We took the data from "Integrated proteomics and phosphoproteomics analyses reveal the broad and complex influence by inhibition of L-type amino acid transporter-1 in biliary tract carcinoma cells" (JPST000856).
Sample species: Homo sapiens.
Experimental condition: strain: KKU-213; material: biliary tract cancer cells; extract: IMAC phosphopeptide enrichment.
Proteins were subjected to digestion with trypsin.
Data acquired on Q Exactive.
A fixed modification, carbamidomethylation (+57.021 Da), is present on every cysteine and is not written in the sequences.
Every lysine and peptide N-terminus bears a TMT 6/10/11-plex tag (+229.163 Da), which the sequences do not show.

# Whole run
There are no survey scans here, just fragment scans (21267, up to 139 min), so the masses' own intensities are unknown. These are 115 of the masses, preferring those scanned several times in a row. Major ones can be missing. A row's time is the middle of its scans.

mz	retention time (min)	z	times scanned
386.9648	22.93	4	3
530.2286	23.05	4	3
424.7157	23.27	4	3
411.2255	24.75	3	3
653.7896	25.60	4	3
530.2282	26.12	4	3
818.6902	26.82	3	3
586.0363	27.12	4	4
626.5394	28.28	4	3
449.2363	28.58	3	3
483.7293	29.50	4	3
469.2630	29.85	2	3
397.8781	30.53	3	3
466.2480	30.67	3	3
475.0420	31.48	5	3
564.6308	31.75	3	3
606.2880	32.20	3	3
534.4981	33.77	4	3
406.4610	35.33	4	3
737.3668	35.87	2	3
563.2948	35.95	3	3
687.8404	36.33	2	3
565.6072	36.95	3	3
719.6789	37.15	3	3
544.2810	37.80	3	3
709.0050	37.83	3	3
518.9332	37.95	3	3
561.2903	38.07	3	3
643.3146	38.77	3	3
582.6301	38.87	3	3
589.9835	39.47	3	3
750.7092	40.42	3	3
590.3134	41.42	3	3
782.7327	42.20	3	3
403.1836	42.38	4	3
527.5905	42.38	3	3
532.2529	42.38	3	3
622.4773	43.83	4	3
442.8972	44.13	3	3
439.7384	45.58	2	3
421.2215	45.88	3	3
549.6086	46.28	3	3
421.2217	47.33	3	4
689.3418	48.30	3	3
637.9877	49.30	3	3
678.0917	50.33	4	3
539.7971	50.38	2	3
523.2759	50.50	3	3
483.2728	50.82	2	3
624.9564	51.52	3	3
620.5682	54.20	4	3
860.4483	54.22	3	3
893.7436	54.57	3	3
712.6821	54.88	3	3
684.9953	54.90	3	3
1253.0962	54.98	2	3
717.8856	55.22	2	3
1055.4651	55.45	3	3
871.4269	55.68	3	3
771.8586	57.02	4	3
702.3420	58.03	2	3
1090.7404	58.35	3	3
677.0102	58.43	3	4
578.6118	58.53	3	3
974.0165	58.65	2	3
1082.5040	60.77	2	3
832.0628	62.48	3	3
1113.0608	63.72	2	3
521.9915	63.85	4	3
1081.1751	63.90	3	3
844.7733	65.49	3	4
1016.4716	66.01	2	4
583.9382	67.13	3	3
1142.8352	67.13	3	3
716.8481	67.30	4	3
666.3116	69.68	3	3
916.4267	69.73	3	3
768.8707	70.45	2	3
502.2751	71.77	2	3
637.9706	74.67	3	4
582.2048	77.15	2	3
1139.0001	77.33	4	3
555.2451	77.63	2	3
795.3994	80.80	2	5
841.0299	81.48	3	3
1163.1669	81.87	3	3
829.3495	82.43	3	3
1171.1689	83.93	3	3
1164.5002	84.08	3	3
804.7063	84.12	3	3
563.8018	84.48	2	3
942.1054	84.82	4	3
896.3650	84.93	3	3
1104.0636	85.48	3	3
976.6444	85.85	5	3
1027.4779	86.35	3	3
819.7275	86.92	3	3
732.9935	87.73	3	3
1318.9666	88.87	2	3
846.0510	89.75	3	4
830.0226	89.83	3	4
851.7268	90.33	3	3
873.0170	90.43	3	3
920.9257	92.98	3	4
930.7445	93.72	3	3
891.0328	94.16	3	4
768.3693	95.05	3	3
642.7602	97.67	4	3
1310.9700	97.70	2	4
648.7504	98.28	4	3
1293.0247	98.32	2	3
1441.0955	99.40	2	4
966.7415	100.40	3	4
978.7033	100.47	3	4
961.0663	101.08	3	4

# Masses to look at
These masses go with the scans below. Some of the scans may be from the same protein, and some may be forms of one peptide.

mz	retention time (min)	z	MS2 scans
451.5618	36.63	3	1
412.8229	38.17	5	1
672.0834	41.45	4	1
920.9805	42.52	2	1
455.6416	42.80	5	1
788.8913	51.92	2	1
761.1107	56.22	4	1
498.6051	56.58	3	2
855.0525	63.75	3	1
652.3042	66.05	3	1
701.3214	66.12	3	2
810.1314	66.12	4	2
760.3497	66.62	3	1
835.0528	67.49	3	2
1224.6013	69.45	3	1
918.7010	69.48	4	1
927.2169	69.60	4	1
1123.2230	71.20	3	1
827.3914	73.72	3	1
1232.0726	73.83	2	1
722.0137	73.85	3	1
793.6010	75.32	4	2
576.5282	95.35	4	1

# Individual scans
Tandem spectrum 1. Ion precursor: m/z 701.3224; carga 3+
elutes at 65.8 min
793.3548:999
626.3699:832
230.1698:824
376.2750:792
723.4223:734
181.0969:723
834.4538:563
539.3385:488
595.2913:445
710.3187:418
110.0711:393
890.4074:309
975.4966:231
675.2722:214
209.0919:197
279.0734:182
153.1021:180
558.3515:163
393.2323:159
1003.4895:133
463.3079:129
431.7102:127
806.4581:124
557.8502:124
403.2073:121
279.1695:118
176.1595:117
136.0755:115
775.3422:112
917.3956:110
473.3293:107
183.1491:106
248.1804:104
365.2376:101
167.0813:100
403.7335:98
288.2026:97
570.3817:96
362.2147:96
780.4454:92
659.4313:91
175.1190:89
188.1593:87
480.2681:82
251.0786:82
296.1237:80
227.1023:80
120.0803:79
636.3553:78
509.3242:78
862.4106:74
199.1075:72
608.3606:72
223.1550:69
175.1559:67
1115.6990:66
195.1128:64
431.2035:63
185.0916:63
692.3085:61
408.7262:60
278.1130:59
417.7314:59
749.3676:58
Labelled peaks:
y1+	376.2750
y2+	539.3385
y3+	626.3699
y4+	723.4223
y4++	362.2147
b1+	393.2323
b2+	480.2681
b3+	595.2913
b4+	710.3187
y3-H2O+	608.3606
y5-H3PO4+	806.4581
y5-H3PO4++	403.7335
b4-H2O+	692.3085
b5-H3PO4+	793.3548
b6-H3PO4+	890.4074
b7-H3PO4+	1003.4895
a1+	365.2376
int. PS-H2O	167.0813
int. PS	185.0916
int. T[Phospho]P-CO	251.0786
int. T[Phospho]P	279.0734
Y immonium	136.0755
intact tag	230.1698
ID: YSDDT[Phospho]PLPT[Phospho]PSYK
How sure: almost certain, 99%

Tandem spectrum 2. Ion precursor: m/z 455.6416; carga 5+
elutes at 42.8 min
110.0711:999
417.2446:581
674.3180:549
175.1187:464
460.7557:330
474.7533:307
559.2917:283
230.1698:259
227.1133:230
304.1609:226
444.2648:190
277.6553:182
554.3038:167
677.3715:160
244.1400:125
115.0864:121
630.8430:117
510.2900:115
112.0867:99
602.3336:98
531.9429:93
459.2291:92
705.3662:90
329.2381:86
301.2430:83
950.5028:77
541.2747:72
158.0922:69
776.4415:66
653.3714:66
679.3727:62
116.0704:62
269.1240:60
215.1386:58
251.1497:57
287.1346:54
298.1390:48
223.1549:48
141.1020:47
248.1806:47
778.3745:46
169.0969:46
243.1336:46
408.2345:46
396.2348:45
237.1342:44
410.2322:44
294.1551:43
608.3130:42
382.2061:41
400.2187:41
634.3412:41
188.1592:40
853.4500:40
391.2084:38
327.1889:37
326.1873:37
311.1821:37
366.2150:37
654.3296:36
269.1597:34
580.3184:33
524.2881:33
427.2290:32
Labelled peaks:
y1+	175.1187
y2+	304.1609
y3+	417.2446
y4+	554.3038
y4++	277.6553
y5+	653.3714
y5++	327.1889
y7+	853.4500
y7++	427.2290
y8+	950.5028
y11++	630.8430
y12++	679.3727
b1+	329.2381
b2+	444.2648
b3+	559.2917
b4+	674.3180
b6++	459.2291
b13+++	541.2747
y1-NH3+	158.0922
y2-NH3+	287.1346
y3-NH3+	400.2187
b10-NH3++	654.3296
a1+	301.2430
int. PA-CO	141.1020
int. PA	169.0969
int. LE-CO	215.1386
int. HL-CO	223.1549
int. VH	237.1342
int. LE	243.1336
int. SR	244.1400
int. HL	251.1497
int. PAE	298.1390
int. PGR	311.1821
int. RPPG	408.2345
int. PGRPAE	608.3130
H immonium	110.0711
R-NH3 immonium	112.0867
intact tag	230.1698
ID: VDDDSRPPGRPAEVHLER
How sure: almost certain, 99%

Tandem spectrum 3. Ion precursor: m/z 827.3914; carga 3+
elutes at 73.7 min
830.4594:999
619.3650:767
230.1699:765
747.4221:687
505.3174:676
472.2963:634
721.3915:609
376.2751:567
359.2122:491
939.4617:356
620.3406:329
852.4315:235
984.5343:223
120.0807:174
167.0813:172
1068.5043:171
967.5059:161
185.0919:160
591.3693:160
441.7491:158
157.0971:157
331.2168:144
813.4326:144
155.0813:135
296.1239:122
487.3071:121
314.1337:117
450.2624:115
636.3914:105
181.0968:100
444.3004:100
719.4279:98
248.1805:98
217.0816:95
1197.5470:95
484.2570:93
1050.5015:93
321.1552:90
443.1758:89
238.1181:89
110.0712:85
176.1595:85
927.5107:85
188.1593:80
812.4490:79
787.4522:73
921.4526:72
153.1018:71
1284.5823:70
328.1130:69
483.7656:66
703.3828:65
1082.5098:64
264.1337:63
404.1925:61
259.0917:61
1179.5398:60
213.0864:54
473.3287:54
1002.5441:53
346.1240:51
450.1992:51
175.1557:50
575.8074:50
Labelled peaks:
y1+	376.2751
y2+	505.3174
y3+	620.3406
y4+	721.3915
y5+	852.4315
y6+	939.4617
y7+	1068.5043
y8+	1197.5470
b1+	359.2122
b2+	472.2963
b3+	619.3650
b4+	747.4221
b7+	1002.5441
y2-H2O+	487.3071
y4-H2O+	703.3828
y6-H2O+	921.4526
y7-H2O+	1050.5015
y8-H2O+	1179.5398
b5-H2O+	830.4594
b6-H2O+	927.5107
b7-H2O+	984.5343
a1+	331.2168
a2+	444.3004
a3+	591.3693
a4+	719.4279
int. PG	155.0813
int. ES	217.0816
int. EE	259.0917
int. EES-H2O	328.1130
int. EES	346.1240
F immonium	120.0807
intact tag	230.1699
ID: ELFQTPGP[Oxidation]S[Phospho]EESMTDEK as its M+1 isotope
How sure: highly likely, 95%

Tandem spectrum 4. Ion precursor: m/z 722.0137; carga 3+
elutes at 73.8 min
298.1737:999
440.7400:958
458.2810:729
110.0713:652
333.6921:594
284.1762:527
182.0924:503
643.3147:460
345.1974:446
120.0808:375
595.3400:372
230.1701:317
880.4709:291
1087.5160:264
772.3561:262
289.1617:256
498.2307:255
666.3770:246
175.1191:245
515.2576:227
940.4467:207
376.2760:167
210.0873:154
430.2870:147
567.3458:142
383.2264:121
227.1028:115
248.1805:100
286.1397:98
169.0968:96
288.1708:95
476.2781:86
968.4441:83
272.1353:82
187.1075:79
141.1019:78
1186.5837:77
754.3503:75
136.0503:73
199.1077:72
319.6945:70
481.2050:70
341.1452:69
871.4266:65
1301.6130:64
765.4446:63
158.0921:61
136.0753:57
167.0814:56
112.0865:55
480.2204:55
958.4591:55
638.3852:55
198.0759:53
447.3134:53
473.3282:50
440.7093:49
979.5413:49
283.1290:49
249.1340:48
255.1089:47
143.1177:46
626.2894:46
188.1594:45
Labelled peaks:
y1+	175.1191
y2+	289.1617
y4+	515.2576
y6+	643.3147
y7+	772.3561
y8+	871.4266
b1+	345.1974
b2+	458.2810
b3+	595.3400
b3++	298.1737
b4+	666.3770
b4++	333.6921
b5+	765.4446
b5++	383.2264
b6+	880.4709
b6++	440.7400
b7+	979.5413
y1-NH3+	158.0921
y2-NH3+	272.1353
y4-NH3+	498.2307
y6-NH3+	626.2894
y7-H2O+	754.3503
y9-H3PO4+	940.4467
y10-H3PO4+	1087.5160
y11-H3PO4+	1186.5837
y12-H3PO4+	1301.6130
a2+	430.2870
a3+	567.3458
a4+	638.3852
int. AP-CO	141.1019
int. AP	169.0968
int. PE-CO	199.1077
int. PE	227.1028
int. AVD	286.1397
int. PEN	341.1452
H immonium	110.0713
R-NH3 immonium	112.0865
F immonium	120.0808
intact tag	230.1701
ID: DLHAVDVFS[Phospho]VEGAPENR
How sure: almost certain, 99%

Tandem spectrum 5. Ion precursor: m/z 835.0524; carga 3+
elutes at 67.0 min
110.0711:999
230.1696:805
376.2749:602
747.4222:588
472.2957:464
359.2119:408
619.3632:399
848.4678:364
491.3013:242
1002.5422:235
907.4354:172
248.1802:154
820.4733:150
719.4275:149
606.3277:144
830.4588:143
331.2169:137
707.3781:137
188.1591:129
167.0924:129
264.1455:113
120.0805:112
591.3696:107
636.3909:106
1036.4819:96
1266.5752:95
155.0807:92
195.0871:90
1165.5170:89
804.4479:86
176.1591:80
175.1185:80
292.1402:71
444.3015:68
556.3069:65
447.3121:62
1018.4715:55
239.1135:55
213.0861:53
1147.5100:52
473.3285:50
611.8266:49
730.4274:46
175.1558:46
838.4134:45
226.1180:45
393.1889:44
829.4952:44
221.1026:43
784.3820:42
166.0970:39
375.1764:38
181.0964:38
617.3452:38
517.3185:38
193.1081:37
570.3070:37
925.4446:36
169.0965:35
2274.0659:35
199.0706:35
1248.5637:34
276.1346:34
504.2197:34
Labelled peaks:
y1+	376.2749
y2+	491.3013
y3+	606.3277
y4+	707.3781
y5+	838.4134
y6+	925.4446
b1+	359.2119
b2+	472.2957
b3+	619.3632
b4+	747.4222
b5+	848.4678
b7+	1002.5422
b8++	570.3070
y6-H2O+	907.4354
y7-H2O+	1036.4819
y8-H2O+	1165.5170
y9-H3PO4+	1266.5752
b5-H2O+	830.4588
b9-H3PO4++	611.8266
b12-H3PO4++	784.3820
a1+	331.2169
a2+	444.3015
a3+	591.3696
a4+	719.4275
a5+	820.4733
int. PG	155.0807
int. GH-CO	167.0924
int. GH	195.0871
int. FQ	276.1346
int. PGH	292.1402
int. TPGH	393.1889
H immonium	110.0711
F immonium	120.0805
intact tag	230.1696
ID: ELFQTPGHT[Phospho]EESMTDDK
How sure: about even, 60%
Lower-ranked matches: ELFQTPGHTEES[Phospho]MTDDK (about even, 40%)
The site of the modification is ambiguous.

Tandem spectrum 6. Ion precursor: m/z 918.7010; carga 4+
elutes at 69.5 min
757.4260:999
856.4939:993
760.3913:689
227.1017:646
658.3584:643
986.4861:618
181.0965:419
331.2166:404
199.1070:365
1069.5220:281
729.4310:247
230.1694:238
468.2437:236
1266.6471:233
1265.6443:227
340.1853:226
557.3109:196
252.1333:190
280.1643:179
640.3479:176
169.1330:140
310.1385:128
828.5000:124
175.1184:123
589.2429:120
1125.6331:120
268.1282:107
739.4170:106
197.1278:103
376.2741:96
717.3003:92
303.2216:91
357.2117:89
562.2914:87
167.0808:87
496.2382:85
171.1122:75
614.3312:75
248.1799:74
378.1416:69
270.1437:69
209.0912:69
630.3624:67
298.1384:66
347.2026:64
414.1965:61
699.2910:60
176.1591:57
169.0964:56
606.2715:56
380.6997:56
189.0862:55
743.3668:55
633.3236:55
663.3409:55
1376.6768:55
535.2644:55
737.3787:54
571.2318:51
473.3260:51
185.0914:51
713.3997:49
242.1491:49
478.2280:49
Labelled peaks:
y1+	175.1184
y3+	347.2026
y5+	562.2914
y6+	663.3409
y7+	760.3913
y7++	380.6997
y9+	986.4861
b1+	331.2166
b3+	557.3109
b4+	658.3584
b5+	757.4260
b6+	856.4939
b9+	1125.6331
y7-NH3+	743.3668
y10-H3PO4+	1069.5220
y10-H3PO4++	535.2644
y12-H3PO4+	1265.6443
y12-H3PO4++	633.3236
b4-H2O+	640.3479
b5-H2O+	739.4170
a1+	303.2216
a4+	630.3624
a5+	729.4310
a6+	828.5000
int. PS-H2O	167.0808
int. AP	169.0964
int. VP-CO	169.1330
int. PT-CO	171.1122
int. PT-H2O	181.0965
int. PS	185.0914
int. ST	189.0862
int. VP	197.1278
int. PT	199.1070
int. PE-H2O	209.0912
int. PE	227.1017
int. LQ	242.1491
int. PTA-H2O	252.1333
int. PTA	270.1437
int. APE	298.1384
int. PEL	340.1853
int. PVT[Phospho]	378.1416
int. QPST	414.1965
int. PELQ	468.2437
int. PTAPE	496.2382
int. PSTSTD	589.2429
intact tag	230.1694
y12-H3PO4+ isotope	1266.6471
ID: TPETVVPTAPELQPSTSTDQPVT[Phospho]PEPTSQATR
How sure: highly likely, 90%

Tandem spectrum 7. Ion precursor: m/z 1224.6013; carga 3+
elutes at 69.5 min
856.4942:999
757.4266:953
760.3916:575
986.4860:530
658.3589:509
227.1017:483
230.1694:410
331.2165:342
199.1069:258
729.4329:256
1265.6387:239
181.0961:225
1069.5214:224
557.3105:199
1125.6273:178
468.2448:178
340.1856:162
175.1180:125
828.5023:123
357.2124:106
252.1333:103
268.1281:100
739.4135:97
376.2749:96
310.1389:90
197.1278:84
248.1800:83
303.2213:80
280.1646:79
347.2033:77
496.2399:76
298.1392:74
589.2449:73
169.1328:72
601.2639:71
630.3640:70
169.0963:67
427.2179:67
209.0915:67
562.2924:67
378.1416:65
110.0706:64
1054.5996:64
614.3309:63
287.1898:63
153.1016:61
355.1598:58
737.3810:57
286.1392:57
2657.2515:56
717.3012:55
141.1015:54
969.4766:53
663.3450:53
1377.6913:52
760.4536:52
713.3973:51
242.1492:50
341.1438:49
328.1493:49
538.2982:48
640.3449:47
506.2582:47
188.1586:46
Same neutral mass as scan 6, in a different charge state and at about the same time. The peaks in common include scan 6's b6+, b9+, y1+, y3+, y5+, y6+, y7+ and y9+.
Labelled peaks:
y1+	175.1180
y3+	347.2033
y5+	562.2924
y6+	663.3450
y7+	760.3916
y9+	986.4860
b1+	331.2165
b3+	557.3105
b4+	658.3589
b5+	757.4266
b6+	856.4942
b8+	1054.5996
b9+	1125.6273
y10-H3PO4+	1069.5214
y12-H3PO4+	1265.6387
b4-H2O+	640.3449
b5-H2O+	739.4135
a1+	303.2213
a4+	630.3640
a5+	729.4329
a6+	828.5023
int. AP-CO	141.1015
int. AP	169.0963
int. VP-CO	169.1328
int. PT-H2O	181.0961
int. VP	197.1278
int. PT	199.1069
int. PE-H2O	209.0915
int. PE	227.1017
int. LQ	242.1492
int. PST-H2O	268.1281
int. PST	286.1392
int. APE	298.1392
int. PET-H2O	310.1389
int. PET	328.1493
int. PEL	340.1856
int. DQP	341.1438
int. PVT[Phospho]	378.1416
int. PETV	427.2179
int. PELQ	468.2448
int. PTAPE	496.2399
int. PSTSTD	589.2449
intact tag	230.1694
ID: TPETVVPTAPELQPSTSTDQPVT[Phospho]PEPTSQATR
How sure: highly likely, 90%

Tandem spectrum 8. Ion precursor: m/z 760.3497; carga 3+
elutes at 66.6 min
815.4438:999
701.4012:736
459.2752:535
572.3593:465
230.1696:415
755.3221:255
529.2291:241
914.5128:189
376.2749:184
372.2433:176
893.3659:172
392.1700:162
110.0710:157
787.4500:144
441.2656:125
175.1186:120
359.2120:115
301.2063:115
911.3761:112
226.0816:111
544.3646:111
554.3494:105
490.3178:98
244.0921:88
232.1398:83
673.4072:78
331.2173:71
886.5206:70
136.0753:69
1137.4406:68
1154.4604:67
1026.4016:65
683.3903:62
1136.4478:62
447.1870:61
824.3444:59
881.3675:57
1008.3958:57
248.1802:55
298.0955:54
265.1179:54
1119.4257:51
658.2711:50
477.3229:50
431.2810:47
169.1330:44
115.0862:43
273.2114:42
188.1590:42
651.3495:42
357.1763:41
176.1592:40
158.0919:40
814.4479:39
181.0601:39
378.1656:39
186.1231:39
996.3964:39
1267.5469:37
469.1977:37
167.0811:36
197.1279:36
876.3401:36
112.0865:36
Labelled peaks:
y1+	175.1186
y2+	232.1398
y3+	392.1700
y4+	529.2291
y4++	265.1179
y5+	658.2711
y6+	755.3221
y6++	378.1656
b1+	301.2063
b2+	372.2433
b3+	459.2752
b4+	572.3593
b5+	701.4012
b6+	815.4438
b7+	914.5128
y1-NH3+	158.0919
y7-H3PO4+	824.3444
y8-H3PO4+	911.3761
y9-H3PO4+	1026.4016
y10-H3PO4+	1154.4604
y11-H3PO4+	1267.5469
b3-H2O+	441.2656
b4-H2O+	554.3494
b5-H2O+	683.3903
a1+	273.2114
a3+	431.2810
a4+	544.3646
a5+	673.4072
a6+	787.4500
a7+	886.5206
int. EN-H2O	226.0816
int. EN	244.0921
int. HC	298.0955
int. IEN	357.1763
H immonium	110.0710
R-NH3 immonium	112.0865
intact tag	230.1696
ID: AASIENVLQDSS[Phospho]PEHCGR
How sure: highly likely, 95%
Lower-ranked matches: AASIENVLQDS[Phospho]SPEHCGR (less likely, 5%)
The site of the modification is ambiguous.

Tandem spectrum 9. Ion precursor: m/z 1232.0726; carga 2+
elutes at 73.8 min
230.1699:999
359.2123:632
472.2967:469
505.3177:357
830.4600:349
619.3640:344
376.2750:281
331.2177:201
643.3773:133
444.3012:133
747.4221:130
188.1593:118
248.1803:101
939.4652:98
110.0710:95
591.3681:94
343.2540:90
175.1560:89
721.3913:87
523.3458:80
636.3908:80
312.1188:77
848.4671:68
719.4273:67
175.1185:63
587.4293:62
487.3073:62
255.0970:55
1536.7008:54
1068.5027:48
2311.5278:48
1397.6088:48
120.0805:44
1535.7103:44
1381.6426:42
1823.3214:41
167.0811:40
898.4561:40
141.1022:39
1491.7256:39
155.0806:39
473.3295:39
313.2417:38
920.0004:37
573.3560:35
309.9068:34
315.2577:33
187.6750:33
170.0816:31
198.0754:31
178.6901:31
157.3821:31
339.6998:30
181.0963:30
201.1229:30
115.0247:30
Labelled peaks:
y1+	376.2750
y2+	505.3177
y4+	721.3913
y6+	939.4652
y7+	1068.5027
y10+	1381.6426
y12+	1535.7103
b1+	359.2123
b2+	472.2967
b3+	619.3640
b4+	747.4221
y2-H2O+	487.3073
b5-H3PO4+	830.4600
a1+	331.2177
a2+	444.3012
a3+	591.3681
a4+	719.4273
int. PG	155.0806
F immonium	120.0805
intact tag	230.1699
y12+ isotope	1536.7008
ID: ELFQT[Phospho]PGPSEESMTDEK
How sure: almost certain, 98%

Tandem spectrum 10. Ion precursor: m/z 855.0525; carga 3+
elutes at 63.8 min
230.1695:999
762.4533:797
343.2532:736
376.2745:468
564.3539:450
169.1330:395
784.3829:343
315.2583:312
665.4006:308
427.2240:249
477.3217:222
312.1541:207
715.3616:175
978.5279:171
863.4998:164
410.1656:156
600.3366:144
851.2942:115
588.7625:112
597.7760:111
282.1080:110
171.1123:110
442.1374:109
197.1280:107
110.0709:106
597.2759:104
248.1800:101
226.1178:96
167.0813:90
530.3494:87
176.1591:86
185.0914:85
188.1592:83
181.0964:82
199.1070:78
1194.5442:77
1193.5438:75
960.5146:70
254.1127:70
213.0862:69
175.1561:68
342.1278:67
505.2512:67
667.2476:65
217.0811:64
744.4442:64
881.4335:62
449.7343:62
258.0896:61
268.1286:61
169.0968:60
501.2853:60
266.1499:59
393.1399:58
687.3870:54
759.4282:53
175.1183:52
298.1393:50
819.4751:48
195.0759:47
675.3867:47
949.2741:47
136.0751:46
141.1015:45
Labelled peaks:
y1+	376.2745
y2+	477.3217
y3+	564.3539
y4+	665.4006
y5+	762.4533
y6+	863.4998
y7+	978.5279
b1+	343.2532
b3+	600.3366
b4+	715.3616
y5-H2O+	744.4442
y7-H2O+	960.5146
b5-H3PO4+	784.3829
b6-H3PO4+	881.4335
a1+	315.2583
int. PV-CO	169.1330
int. TP-CO	171.1123
int. TP-H2O	181.0964
int. DP-CO	185.0914
int. PV	197.1280
int. TP	199.1070
int. DP	213.0862
int. DT	217.0811
int. PQ	226.1178
int. PC	258.0896
int. DPV	312.1541
intact tag	230.1695
ID: IPCDS[Phospho]PQS[Phospho]DPVDTPTSTK
How sure: almost certain, 99%

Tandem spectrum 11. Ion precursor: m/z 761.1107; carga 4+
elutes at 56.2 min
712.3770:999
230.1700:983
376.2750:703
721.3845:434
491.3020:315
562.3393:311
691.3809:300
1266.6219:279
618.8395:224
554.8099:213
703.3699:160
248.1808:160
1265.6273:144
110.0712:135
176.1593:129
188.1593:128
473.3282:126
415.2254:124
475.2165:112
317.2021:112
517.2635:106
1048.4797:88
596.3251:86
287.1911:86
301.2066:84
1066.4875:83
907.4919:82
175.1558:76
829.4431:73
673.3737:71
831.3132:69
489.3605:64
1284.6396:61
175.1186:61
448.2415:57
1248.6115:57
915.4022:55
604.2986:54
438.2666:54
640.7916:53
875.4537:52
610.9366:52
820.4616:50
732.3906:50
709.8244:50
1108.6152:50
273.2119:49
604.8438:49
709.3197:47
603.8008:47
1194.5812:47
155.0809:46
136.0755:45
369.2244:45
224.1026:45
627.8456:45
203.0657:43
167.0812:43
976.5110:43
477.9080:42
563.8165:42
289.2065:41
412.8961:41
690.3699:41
Labelled peaks:
y1+	376.2750
y2+	491.3020
y3+	562.3393
y4+	691.3809
b1+	301.2066
b2+	438.2666
b6++	603.8008
b8+++	477.9080
y4-H2O+	673.3737
b6-H3PO4+	1108.6152
b6-H3PO4++	554.8099
b7-H3PO4++	618.8395
b12-H3PO4++	875.4537
a1+	273.2119
H immonium	110.0712
intact tag	230.1700
b6++ isotope	604.2986
ID: AHS[Phospho]EKDQPPFGDSDDSVEADK
How sure: almost certain, 98%

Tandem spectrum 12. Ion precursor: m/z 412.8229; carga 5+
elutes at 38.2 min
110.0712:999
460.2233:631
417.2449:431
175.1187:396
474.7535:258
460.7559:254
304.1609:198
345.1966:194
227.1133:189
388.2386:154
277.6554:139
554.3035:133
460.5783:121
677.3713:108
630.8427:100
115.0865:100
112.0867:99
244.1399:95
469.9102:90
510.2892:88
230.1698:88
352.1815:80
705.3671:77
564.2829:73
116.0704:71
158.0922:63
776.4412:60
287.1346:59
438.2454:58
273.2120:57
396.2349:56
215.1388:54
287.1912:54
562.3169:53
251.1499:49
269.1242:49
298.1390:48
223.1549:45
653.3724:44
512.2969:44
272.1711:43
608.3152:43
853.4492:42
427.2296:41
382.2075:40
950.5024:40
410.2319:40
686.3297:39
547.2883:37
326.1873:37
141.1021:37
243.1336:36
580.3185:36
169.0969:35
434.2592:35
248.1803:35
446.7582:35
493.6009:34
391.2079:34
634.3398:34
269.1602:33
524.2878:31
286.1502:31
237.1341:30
Compared with scan 2, this peptide measures about 214.09 Da lighter. Recurring here: scan 2's y3+, y4+, y4++, y5+, y7+, y7++, y8+ and y11++. Moved by the same mass, divided by the ion's charge: scan 2's b3+ to 345.1966 (b1+ here), b4+ to 460.2233 (b2+ here), b6++ to 352.1815 (b4++ here), b13+++ to 469.9102 (b11+++ here).
Labelled peaks:
y1+	175.1187
y2+	304.1609
y3+	417.2449
y4+	554.3035
y4++	277.6554
y5+	653.3724
y7+	853.4492
y7++	427.2296
y8+	950.5024
y11++	630.8427
b1+	345.1966
b2+	460.2233
b4++	352.1815
b11+++	469.9102
y1-NH3+	158.0922
y2-H2O+	286.1502
y2-NH3+	287.1346
b4-NH3+	686.3297
int. PA-CO	141.1021
int. PA	169.0969
int. LE-CO	215.1388
int. HL-CO	223.1549
int. VH	237.1341
int. LE	243.1336
int. SR	244.1399
int. HL	251.1499
int. PAE	298.1390
int. SRPP	438.2454
int. PGRPAE	608.3152
H immonium	110.0712
R-NH3 immonium	112.0867
intact tag	230.1698
ID: DDSRPPGRPAEVHLER
How sure: almost certain, 99%

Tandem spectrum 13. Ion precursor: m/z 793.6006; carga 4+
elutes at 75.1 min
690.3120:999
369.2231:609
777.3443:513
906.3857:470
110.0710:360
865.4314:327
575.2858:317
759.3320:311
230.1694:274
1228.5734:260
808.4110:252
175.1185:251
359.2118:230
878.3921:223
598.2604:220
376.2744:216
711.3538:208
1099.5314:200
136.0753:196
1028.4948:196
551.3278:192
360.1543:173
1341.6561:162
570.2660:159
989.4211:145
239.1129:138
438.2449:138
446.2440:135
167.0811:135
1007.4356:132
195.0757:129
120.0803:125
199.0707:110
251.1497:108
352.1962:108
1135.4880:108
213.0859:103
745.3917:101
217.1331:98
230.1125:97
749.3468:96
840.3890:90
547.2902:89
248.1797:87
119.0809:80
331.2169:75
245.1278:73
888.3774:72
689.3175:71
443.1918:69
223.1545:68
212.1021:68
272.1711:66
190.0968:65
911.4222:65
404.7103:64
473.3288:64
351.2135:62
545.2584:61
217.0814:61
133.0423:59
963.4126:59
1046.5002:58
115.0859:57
Labelled peaks:
y1+	175.1185
y2+	272.1711
y3+	369.2231
y8+	963.4126
y15+++	598.2604
b1+	359.2118
b2+	446.2440
b3+	575.2858
b4+	690.3120
b5+	777.3443
b6+	906.3857
b7+	1007.4356
b8+	1135.4880
y3-H2O+	351.2135
y3-NH3+	352.1962
y4-H3PO4+	438.2449
y5-H3PO4+	551.3278
y6-H3PO4+	711.3538
y7-H3PO4+	808.4110
y7-H3PO4++	404.7103
y8-H3PO4+	865.4314
y9-H3PO4+	1028.4948
y10-H3PO4+	1099.5314
y11-H3PO4+	1228.5734
y12-H3PO4+	1341.6561
b5-H2O+	759.3320
b6-H2O+	888.3774
b7-H2O+	989.4211
a1+	331.2169
a3+	547.2902
a5+	749.3468
a6+	878.3921
int. SE-H2O	199.0707
int. TQ-H2O	212.1021
int. SE	217.0814
int. PF-CO	217.1331
int. HL-CO	223.1545
int. TQ	230.1125
int. TH	239.1129
int. PF	245.1278
int. HL	251.1497
int. PFD	360.1543
H immonium	110.0710
F immonium	120.0803
C(cam) immonium	133.0423
Y immonium	136.0753
intact tag	230.1694
ID: ESEDSETQPFDTHLEAYGPCLS[Phospho]PPR
How sure: almost certain, 99%

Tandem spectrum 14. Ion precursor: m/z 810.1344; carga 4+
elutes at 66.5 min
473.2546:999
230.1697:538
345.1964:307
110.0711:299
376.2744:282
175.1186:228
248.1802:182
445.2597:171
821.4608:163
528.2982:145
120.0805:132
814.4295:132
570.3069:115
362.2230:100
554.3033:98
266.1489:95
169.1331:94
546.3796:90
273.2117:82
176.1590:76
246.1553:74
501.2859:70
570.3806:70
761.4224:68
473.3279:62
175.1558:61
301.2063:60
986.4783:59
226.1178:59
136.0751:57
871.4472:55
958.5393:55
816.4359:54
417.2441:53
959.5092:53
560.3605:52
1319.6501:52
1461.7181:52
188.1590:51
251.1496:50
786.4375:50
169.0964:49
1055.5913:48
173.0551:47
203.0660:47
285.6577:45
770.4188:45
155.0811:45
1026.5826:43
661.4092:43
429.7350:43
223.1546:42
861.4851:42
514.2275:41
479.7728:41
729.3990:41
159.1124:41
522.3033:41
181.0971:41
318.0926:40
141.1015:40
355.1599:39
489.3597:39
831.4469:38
Labelled peaks:
y1+	175.1186
y3+	417.2441
y4+	554.3033
y7+	821.4608
b1+	345.1964
b2+	473.2546
b3+	570.3069
b5+	814.4295
b6+	871.4472
b7+	986.4783
a2+	445.2597
a5+	786.4375
int. PG	155.0811
int. GD	173.0551
int. DS	203.0660
int. IH-CO	223.1546
int. QP	226.1178
int. IH	251.1496
int. DSD	318.0926
int. PPFGD	514.2275
H immonium	110.0711
F immonium	120.0805
intact tag	230.1697
ID: DQPPFGDSDDSVEADKSS[Phospho]PGIHLER as its M+1 isotope
How sure: about even, 45%
Lower-ranked matches: DQPPFGDS[Phospho]DDSVEADKSSPGIHLER as its M+1 isotope (less likely, 20%); DQPPFGDSDDS[Phospho]VEADKSSPGIHLER as its M+1 isotope (less likely, 15%); DQPPFGDSDDSVEADKS[Phospho]SPGIHLER as its M+1 isotope (less likely, 10%)
The site of the modification is ambiguous.

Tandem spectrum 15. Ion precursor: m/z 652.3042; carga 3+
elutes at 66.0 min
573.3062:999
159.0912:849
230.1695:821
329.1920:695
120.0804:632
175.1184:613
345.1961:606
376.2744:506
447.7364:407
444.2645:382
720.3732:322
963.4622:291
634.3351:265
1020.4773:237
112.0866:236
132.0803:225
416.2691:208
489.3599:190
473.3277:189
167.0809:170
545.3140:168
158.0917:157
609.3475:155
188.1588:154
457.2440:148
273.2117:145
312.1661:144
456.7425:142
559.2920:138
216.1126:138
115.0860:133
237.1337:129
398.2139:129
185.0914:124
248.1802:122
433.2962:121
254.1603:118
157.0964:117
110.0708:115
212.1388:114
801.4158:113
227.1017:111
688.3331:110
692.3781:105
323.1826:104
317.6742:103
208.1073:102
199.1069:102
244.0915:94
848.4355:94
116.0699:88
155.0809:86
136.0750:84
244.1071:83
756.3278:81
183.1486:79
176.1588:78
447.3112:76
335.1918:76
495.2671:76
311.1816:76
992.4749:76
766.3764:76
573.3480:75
Labelled peaks:
y1+	175.1184
y3+	329.1920
y12++	756.3278
b1+	345.1961
b2+	444.2645
b3+	573.3062
b4+	720.3732
b5+	848.4355
b6+	963.4622
b7+	1020.4773
y1-NH3+	158.0917
y3-H2O+	311.1816
y3-NH3+	312.1661
y4-H3PO4+	398.2139
y8-H3PO4++	447.7364
a2+	416.2691
a3+	545.3140
a4+	692.3781
int. PG	155.0809
int. GW-CO	216.1126
int. QD	244.0915
int. GW	244.1071
int. PR	254.1603
R-NH3 immonium	112.0866
F immonium	120.0804
W immonium	159.0912
intact tag	230.1695
ID: DVEFQDGWPRS[Phospho]PGR
How sure: almost certain, 99%

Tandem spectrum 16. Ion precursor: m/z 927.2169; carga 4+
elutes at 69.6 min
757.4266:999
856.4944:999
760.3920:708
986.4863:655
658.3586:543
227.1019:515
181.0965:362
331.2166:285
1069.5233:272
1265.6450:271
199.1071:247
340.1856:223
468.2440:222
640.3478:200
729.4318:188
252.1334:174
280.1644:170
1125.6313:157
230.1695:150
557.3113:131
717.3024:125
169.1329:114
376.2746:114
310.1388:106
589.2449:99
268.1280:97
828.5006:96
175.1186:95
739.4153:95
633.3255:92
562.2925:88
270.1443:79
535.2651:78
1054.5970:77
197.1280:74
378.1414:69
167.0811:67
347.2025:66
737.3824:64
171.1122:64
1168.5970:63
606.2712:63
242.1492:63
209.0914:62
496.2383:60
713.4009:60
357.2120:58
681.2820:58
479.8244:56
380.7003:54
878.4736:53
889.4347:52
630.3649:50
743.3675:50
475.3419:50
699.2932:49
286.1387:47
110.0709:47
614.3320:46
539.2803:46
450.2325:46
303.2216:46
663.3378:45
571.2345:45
Labelled peaks:
y1+	175.1186
y3+	347.2025
y5+	562.2925
y6+	663.3378
y7+	760.3920
y7++	380.7003
y8+	889.4347
b1+	331.2166
b3+	557.3113
b4+	658.3586
b5+	757.4266
b6+	856.4944
b8+	1054.5970
b9+	1125.6313
y7-NH3+	743.3675
b4-H2O+	640.3478
b5-H2O+	739.4153
a1+	303.2216
a4+	630.3649
a5+	729.4318
a6+	828.5006
int. VP-CO	169.1329
int. PT-CO	171.1122
int. PT-H2O	181.0965
int. VP	197.1280
int. PT	199.1071
int. PE-H2O	209.0914
int. PE	227.1019
int. LQ	242.1492
int. PTA-H2O	252.1334
int. PTS-H2O	268.1280
int. PTA	270.1443
int. PTS	286.1387
int. ELQP	468.2440
intact tag	230.1695
ID: TPETVVPTALELQPS[Phospho]TSTDRPVTSEPTSQATR
How sure: less likely, 20%
Lower-ranked matches: TPETVVPTALELQPSTS[Phospho]TDRPVTSEPTSQATR (less likely, 15%); TPETVVPTALELQPSTSTDRPVTS[Phospho]EPTSQATR (less likely, 15%); TPETVVPTALELQPST[Phospho]STDRPVTSEPTSQATR (less likely, 15%); none of these (less likely, 35%)
The site of the modification is ambiguous.

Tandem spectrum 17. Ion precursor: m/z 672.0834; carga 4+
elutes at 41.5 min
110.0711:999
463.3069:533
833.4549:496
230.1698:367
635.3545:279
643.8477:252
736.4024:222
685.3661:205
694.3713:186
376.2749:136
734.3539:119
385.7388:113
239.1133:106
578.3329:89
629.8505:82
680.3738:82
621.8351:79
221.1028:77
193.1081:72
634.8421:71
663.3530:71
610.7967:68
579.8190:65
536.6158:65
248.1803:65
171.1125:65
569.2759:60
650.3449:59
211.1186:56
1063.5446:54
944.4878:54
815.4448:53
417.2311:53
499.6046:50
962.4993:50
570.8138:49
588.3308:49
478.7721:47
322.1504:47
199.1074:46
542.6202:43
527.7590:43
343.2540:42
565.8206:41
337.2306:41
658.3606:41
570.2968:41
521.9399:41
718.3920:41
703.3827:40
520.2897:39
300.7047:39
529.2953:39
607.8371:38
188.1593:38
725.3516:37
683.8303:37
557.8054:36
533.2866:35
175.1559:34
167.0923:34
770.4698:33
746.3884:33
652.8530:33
Labelled peaks:
y1+	376.2749
y2+	463.3069
y3+	578.3329
y4+	635.3545
y5+	736.4024
y6+	833.4549
y6++	417.2311
y7+	962.4993
y8+	1063.5446
b1+	343.2540
b3++	300.7047
b7++	527.7590
y5-H2O+	718.3920
y6-H2O+	815.4448
y7-H2O+	944.4878
b5-H3PO4+	770.4698
b5-H3PO4++	385.7388
b7-H3PO4++	478.7721
b8-H3PO4++	529.2953
b8-H2O++	569.2759
b9-H3PO4++	579.8190
b10-H3PO4++	643.8477
b10-H2O++	683.8303
b11-H3PO4++	694.3713
b11-H2O++	734.3539
int. PT-CO	171.1125
int. PT	199.1074
int. TH-CO	211.1186
int. TH-H2O	221.1028
int. TH	239.1133
H immonium	110.0711
intact tag	230.1698
ID: LTRTS[Phospho]GETTQTHTEPTGDSK
How sure: about even, 60%
Lower-ranked matches: LTRT[Phospho]SGETTQTHTEPTGDSK (less likely, 25%); LT[Phospho]RTSGETTQTHTEPTGDSK (less likely, 10%)
The site of the modification is ambiguous.

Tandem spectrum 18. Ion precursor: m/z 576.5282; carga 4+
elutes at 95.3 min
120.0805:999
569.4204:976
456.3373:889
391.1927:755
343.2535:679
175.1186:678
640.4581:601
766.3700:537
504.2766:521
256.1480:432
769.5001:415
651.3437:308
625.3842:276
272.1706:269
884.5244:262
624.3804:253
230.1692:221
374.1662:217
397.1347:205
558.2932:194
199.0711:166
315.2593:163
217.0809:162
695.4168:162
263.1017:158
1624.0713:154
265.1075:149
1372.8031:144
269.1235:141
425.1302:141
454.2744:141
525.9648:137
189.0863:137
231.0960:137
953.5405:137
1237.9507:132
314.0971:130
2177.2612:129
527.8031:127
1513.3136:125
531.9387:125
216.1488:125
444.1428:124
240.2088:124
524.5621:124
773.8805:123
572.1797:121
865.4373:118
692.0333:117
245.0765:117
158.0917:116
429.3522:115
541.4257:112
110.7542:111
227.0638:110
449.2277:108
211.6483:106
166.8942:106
Labelled peaks:
y1+	175.1186
y3+	391.1927
y4+	504.2766
y5+	651.3437
y6+	766.3700
y7+	865.4373
b1+	343.2535
b2+	456.3373
b3+	569.4204
b4+	640.4581
b5+	769.5001
b6+	884.5244
y1-NH3+	158.0917
y3-NH3+	374.1662
b7-H3PO4+	953.5405
a1+	315.2593
a3+	541.4257
int. SE-CO	189.0863
int. SE-H2O	199.0711
int. SE	217.0809
int. ED-H2O	227.0638
int. ED	245.0765
int. DF	263.1017
F immonium	120.0805
intact tag	230.1692
ID: LLLAEDS[Phospho]EEEVDFLSER
How sure: almost certain, 99%

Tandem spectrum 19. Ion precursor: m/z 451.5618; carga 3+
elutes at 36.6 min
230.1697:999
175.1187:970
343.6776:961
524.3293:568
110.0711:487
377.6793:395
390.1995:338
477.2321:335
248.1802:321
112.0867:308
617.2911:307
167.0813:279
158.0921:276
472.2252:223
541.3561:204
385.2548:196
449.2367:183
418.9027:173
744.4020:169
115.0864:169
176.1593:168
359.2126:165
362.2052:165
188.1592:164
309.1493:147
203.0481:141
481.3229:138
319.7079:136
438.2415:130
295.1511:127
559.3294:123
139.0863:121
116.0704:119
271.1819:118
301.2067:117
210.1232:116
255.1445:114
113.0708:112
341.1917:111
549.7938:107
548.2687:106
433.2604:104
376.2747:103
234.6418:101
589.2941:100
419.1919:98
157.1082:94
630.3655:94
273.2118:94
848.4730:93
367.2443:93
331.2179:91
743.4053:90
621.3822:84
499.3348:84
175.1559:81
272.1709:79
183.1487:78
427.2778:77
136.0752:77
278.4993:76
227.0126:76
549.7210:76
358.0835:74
Labelled peaks:
y1+	175.1187
y2+	331.2179
y4+	541.3561
y4++	271.1819
y5++	319.7079
b1+	390.1995
b2+	477.2321
b3+	548.2687
y1-H2O+	157.1082
y1-NH3+	158.0921
y3-NH3+	427.2778
y4-NH3+	524.3293
y5-NH3+	621.3822
b4-H3PO4+	617.2911
a1+	362.2052
a2+	449.2367
precursor-H3PO4+++	418.9027
int. PLR	367.2443
R-NH3 immonium	112.0867
intact tag	230.1697
ID: CSAS[Phospho]PPLRR
How sure: almost certain, 99%

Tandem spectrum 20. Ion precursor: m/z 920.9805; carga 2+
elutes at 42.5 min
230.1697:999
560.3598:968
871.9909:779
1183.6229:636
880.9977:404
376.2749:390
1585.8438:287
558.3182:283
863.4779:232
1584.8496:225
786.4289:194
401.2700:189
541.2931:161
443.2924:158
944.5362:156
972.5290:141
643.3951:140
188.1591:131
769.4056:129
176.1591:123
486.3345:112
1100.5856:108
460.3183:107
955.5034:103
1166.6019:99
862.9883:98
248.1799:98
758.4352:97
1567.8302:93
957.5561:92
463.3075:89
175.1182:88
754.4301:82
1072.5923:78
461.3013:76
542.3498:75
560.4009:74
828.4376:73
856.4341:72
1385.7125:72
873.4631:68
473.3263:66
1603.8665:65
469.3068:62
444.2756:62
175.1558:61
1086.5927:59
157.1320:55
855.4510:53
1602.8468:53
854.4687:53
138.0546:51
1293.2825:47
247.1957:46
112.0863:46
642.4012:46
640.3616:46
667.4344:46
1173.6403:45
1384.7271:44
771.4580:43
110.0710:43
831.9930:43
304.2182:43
Labelled peaks:
y1+	376.2749
y2+	463.3075
y3+	560.3598
b2+	443.2924
b3+	558.3182
b5+	786.4289
b6+	873.4631
b7+	972.5290
b8+	1100.5856
y3-H2O+	542.3498
y4-H3PO4+	643.3951
y5-H3PO4+	771.4580
y7-H3PO4+	957.5561
y8-H3PO4+	1086.5927
b3-NH3+	541.2931
b4-NH3+	640.3616
b5-NH3+	769.4056
b6-H2O+	855.4510
b6-NH3+	856.4341
b7-NH3+	955.5034
b9-H3PO4+	1183.6229
a5+	758.4352
a7+	944.5362
a8+	1072.5923
precursor-H3PO4++	871.9909
R-NH3 immonium	112.0863
intact tag	230.1697
ID: GRDVESVQT[Phospho]PSK
How sure: almost certain, 99%

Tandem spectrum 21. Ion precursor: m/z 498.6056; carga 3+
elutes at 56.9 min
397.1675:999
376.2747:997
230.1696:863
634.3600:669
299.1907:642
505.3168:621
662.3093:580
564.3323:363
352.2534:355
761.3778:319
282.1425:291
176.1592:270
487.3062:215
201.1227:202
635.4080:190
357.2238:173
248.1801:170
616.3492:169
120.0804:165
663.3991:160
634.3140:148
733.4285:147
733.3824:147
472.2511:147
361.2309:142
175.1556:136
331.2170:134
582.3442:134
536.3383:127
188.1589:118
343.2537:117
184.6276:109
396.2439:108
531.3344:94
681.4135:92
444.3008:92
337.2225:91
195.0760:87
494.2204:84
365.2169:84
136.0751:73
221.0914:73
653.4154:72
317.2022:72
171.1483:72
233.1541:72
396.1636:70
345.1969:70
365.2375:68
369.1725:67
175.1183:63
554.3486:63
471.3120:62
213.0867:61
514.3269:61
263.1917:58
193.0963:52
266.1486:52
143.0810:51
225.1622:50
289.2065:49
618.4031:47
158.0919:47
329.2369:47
Labelled peaks:
y1+	376.2747
y2+	505.3168
y3+	634.3600
y4+	733.4285
b1+	397.1675
b2+	494.2204
b4+	662.3093
b5+	761.3778
y2-H2O+	487.3062
y3-H2O+	616.3492
b2-H3PO4+	396.2439
b4-H3PO4+	564.3323
b5-H3PO4+	663.3991
a1+	369.1725
a4+	634.3140
a5+	733.3824
int. PPA	266.1486
int. PPAV	365.2169
intact tag	230.1696
ID: S[Phospho]PPAVVEEK
How sure: almost certain, 99%

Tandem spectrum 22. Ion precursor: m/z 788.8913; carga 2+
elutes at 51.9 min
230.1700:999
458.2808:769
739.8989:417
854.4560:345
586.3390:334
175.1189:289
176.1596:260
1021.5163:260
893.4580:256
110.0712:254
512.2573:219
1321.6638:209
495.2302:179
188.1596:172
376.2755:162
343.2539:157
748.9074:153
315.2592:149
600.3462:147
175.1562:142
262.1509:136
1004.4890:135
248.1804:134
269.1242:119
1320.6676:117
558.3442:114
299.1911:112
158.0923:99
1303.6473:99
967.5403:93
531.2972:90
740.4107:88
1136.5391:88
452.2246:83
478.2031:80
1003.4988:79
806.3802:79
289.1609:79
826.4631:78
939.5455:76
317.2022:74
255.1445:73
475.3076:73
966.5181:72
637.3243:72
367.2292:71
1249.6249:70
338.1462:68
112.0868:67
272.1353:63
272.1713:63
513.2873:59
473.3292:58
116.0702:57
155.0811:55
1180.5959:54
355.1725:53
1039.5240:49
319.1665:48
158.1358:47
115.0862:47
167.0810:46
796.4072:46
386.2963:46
Labelled peaks:
y1+	175.1189
y2+	289.1609
b1+	343.2539
b2+	458.2808
b3+	586.3390
b5+	740.4107
b6+	854.4560
b7+	967.5403
y1-NH3+	158.0923
y2-NH3+	272.1353
y5-H3PO4+	512.2573
y8-H3PO4+	796.4072
y9-H3PO4+	893.4580
y10-H3PO4+	1021.5163
y11-H3PO4+	1136.5391
a1+	315.2592
a3+	558.3442
a6+	826.4631
a7+	939.5455
precursor-H3PO4++	739.8989
int. PG	155.0811
int. PGN	269.1242
R-NH3 immonium	112.0868
intact tag	230.1700
ID: LDQPGNLPGS[Phospho]NR
How sure: almost certain, 99%

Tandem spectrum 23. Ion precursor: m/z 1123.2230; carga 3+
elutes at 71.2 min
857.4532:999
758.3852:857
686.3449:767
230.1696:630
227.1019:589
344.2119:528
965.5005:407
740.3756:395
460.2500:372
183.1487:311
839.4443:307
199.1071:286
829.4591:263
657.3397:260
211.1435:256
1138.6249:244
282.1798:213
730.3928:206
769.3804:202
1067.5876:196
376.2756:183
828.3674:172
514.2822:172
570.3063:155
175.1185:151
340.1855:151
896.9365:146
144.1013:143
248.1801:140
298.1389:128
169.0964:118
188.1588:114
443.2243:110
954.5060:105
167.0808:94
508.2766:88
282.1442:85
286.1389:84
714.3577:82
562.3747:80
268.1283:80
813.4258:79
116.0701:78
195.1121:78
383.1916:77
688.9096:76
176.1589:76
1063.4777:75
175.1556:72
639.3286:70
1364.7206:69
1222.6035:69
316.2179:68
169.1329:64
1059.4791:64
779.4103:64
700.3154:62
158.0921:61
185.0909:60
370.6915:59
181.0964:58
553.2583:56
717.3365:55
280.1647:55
Labelled peaks:
y1+	175.1185
y4+	460.2500
y6+	686.3449
y9+	1063.4777
b1+	344.2119
b3+	570.3063
b4+	657.3397
b5+	758.3852
b6+	857.4532
b7+	954.5060
b8+	1067.5876
b9+	1138.6249
b11+	1364.7206
y1-NH3+	158.0921
y4-NH3+	443.2243
y7-H3PO4+	769.3804
y9-H3PO4+	965.5005
y11-H3PO4+	1222.6035
y17-H3PO4++	896.9365
b4-H2O+	639.3286
b5-H2O+	740.3756
b6-H2O+	839.4443
a1+	316.2179
a5+	730.3928
a6+	829.4591
int. PS-H2O	167.0808
int. AP	169.0964
int. PT-H2O	181.0964
int. PI-CO	183.1487
int. PS	185.0909
int. PP	195.1121
int. PT	199.1071
int. PI	211.1435
int. PE	227.1019
int. PST-H2O	268.1283
int. PPS	282.1442
int. PIA	282.1798
int. PST	286.1389
int. APE	298.1389
int. PEL	340.1855
int. PPST	383.1916
int. PIAPE	508.2766
intact tag	230.1696
ID: NPESTVPIAPELPPSTSTEQPVT[Phospho]PEPTSR
How sure: almost certain, 99%

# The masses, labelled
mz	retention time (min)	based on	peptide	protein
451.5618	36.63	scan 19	CSAS[Phospho]PPLRR	MKI67
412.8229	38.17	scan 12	DDSRPPGRPAEVHLER	MDC1
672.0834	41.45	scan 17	LTRTS[Phospho]GETTQTHTEPTGDSK (site uncertain)	MKI67
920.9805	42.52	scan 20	GRDVESVQT[Phospho]PSK	MKI67
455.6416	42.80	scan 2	VDDDSRPPGRPAEVHLER	MDC1
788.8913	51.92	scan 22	LDQPGNLPGS[Phospho]NR	MKI67
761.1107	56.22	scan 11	AHS[Phospho]EKDQPPFGDSDDSVEADK	MDC1
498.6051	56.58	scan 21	S[Phospho]PPAVVEEK	ZNF618
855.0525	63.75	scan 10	IPCDS[Phospho]PQS[Phospho]DPVDTPTSTK	MKI67
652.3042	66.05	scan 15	DVEFQDGWPRS[Phospho]PGR	SIPA1L3
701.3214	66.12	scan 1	YSDDT[Phospho]PLPT[Phospho]PSYK	DHX38
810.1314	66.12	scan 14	DQPPFGDSDDSVEADKSS[Phospho]PGIHLER as its M+1 isotope (site uncertain)	MDC1
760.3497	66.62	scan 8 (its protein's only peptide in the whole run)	AASIENVLQDSS[Phospho]PEHCGR (site uncertain)	MGRN1 (rests on one peptide)
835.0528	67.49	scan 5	ELFQTPGHT[Phospho]EESMTDDK (site uncertain)	MKI67
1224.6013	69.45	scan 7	TPETVVPTAPELQPSTSTDQPVT[Phospho]PEPTSQATR	MDC1
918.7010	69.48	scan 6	TPETVVPTAPELQPSTSTDQPVT[Phospho]PEPTSQATR	MDC1
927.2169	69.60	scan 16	TPETVVPTALELQPS[Phospho]TSTDRPVTSEPTSQATR (only a guess)	MDC1, if the peptide is right
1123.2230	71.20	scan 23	NPESTVPIAPELPPSTSTEQPVT[Phospho]PEPTSR	MDC1
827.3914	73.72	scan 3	ELFQTPGP[Oxidation]S[Phospho]EESMTDEK as its M+1 isotope	MKI67
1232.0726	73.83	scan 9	ELFQT[Phospho]PGPSEESMTDEK	MKI67
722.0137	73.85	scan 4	DLHAVDVFS[Phospho]VEGAPENR	ZNF618
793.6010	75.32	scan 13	ESEDSETQPFDTHLEAYGPCLS[Phospho]PPR	MDC1
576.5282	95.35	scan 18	LLLAEDS[Phospho]EEEVDFLSER	MDC1

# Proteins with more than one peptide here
- Scans 2, 6, 7, 11, 12, 13, 14, 18 and 23: 8 peptides of Mediator of DNA damage checkpoint protein 1 (MDC1, Q14676). These scans cover residues 162-178, 303-320, 483-512, 759-783, 1362-1390 and 1444-1475 of its 2089 residues. Scan 16 may belong here too.
- Scans 3, 5, 9, 10, 17, 19, 20 and 22: 7 peptides of Proliferation marker protein Ki-67 (MKI67, P46013). These scans cover residues 320-331, 824-832, 1107-1123, 1249-1266, 1806-1817, 1959-1975 and 2501-2520 of its 3256 residues.
- Scans 4 and 21: 2 peptides of Zinc finger protein 618 (ZNF618, Q5T7W0). These scans cover residues 208-224 and 429-437 of its 954 residues.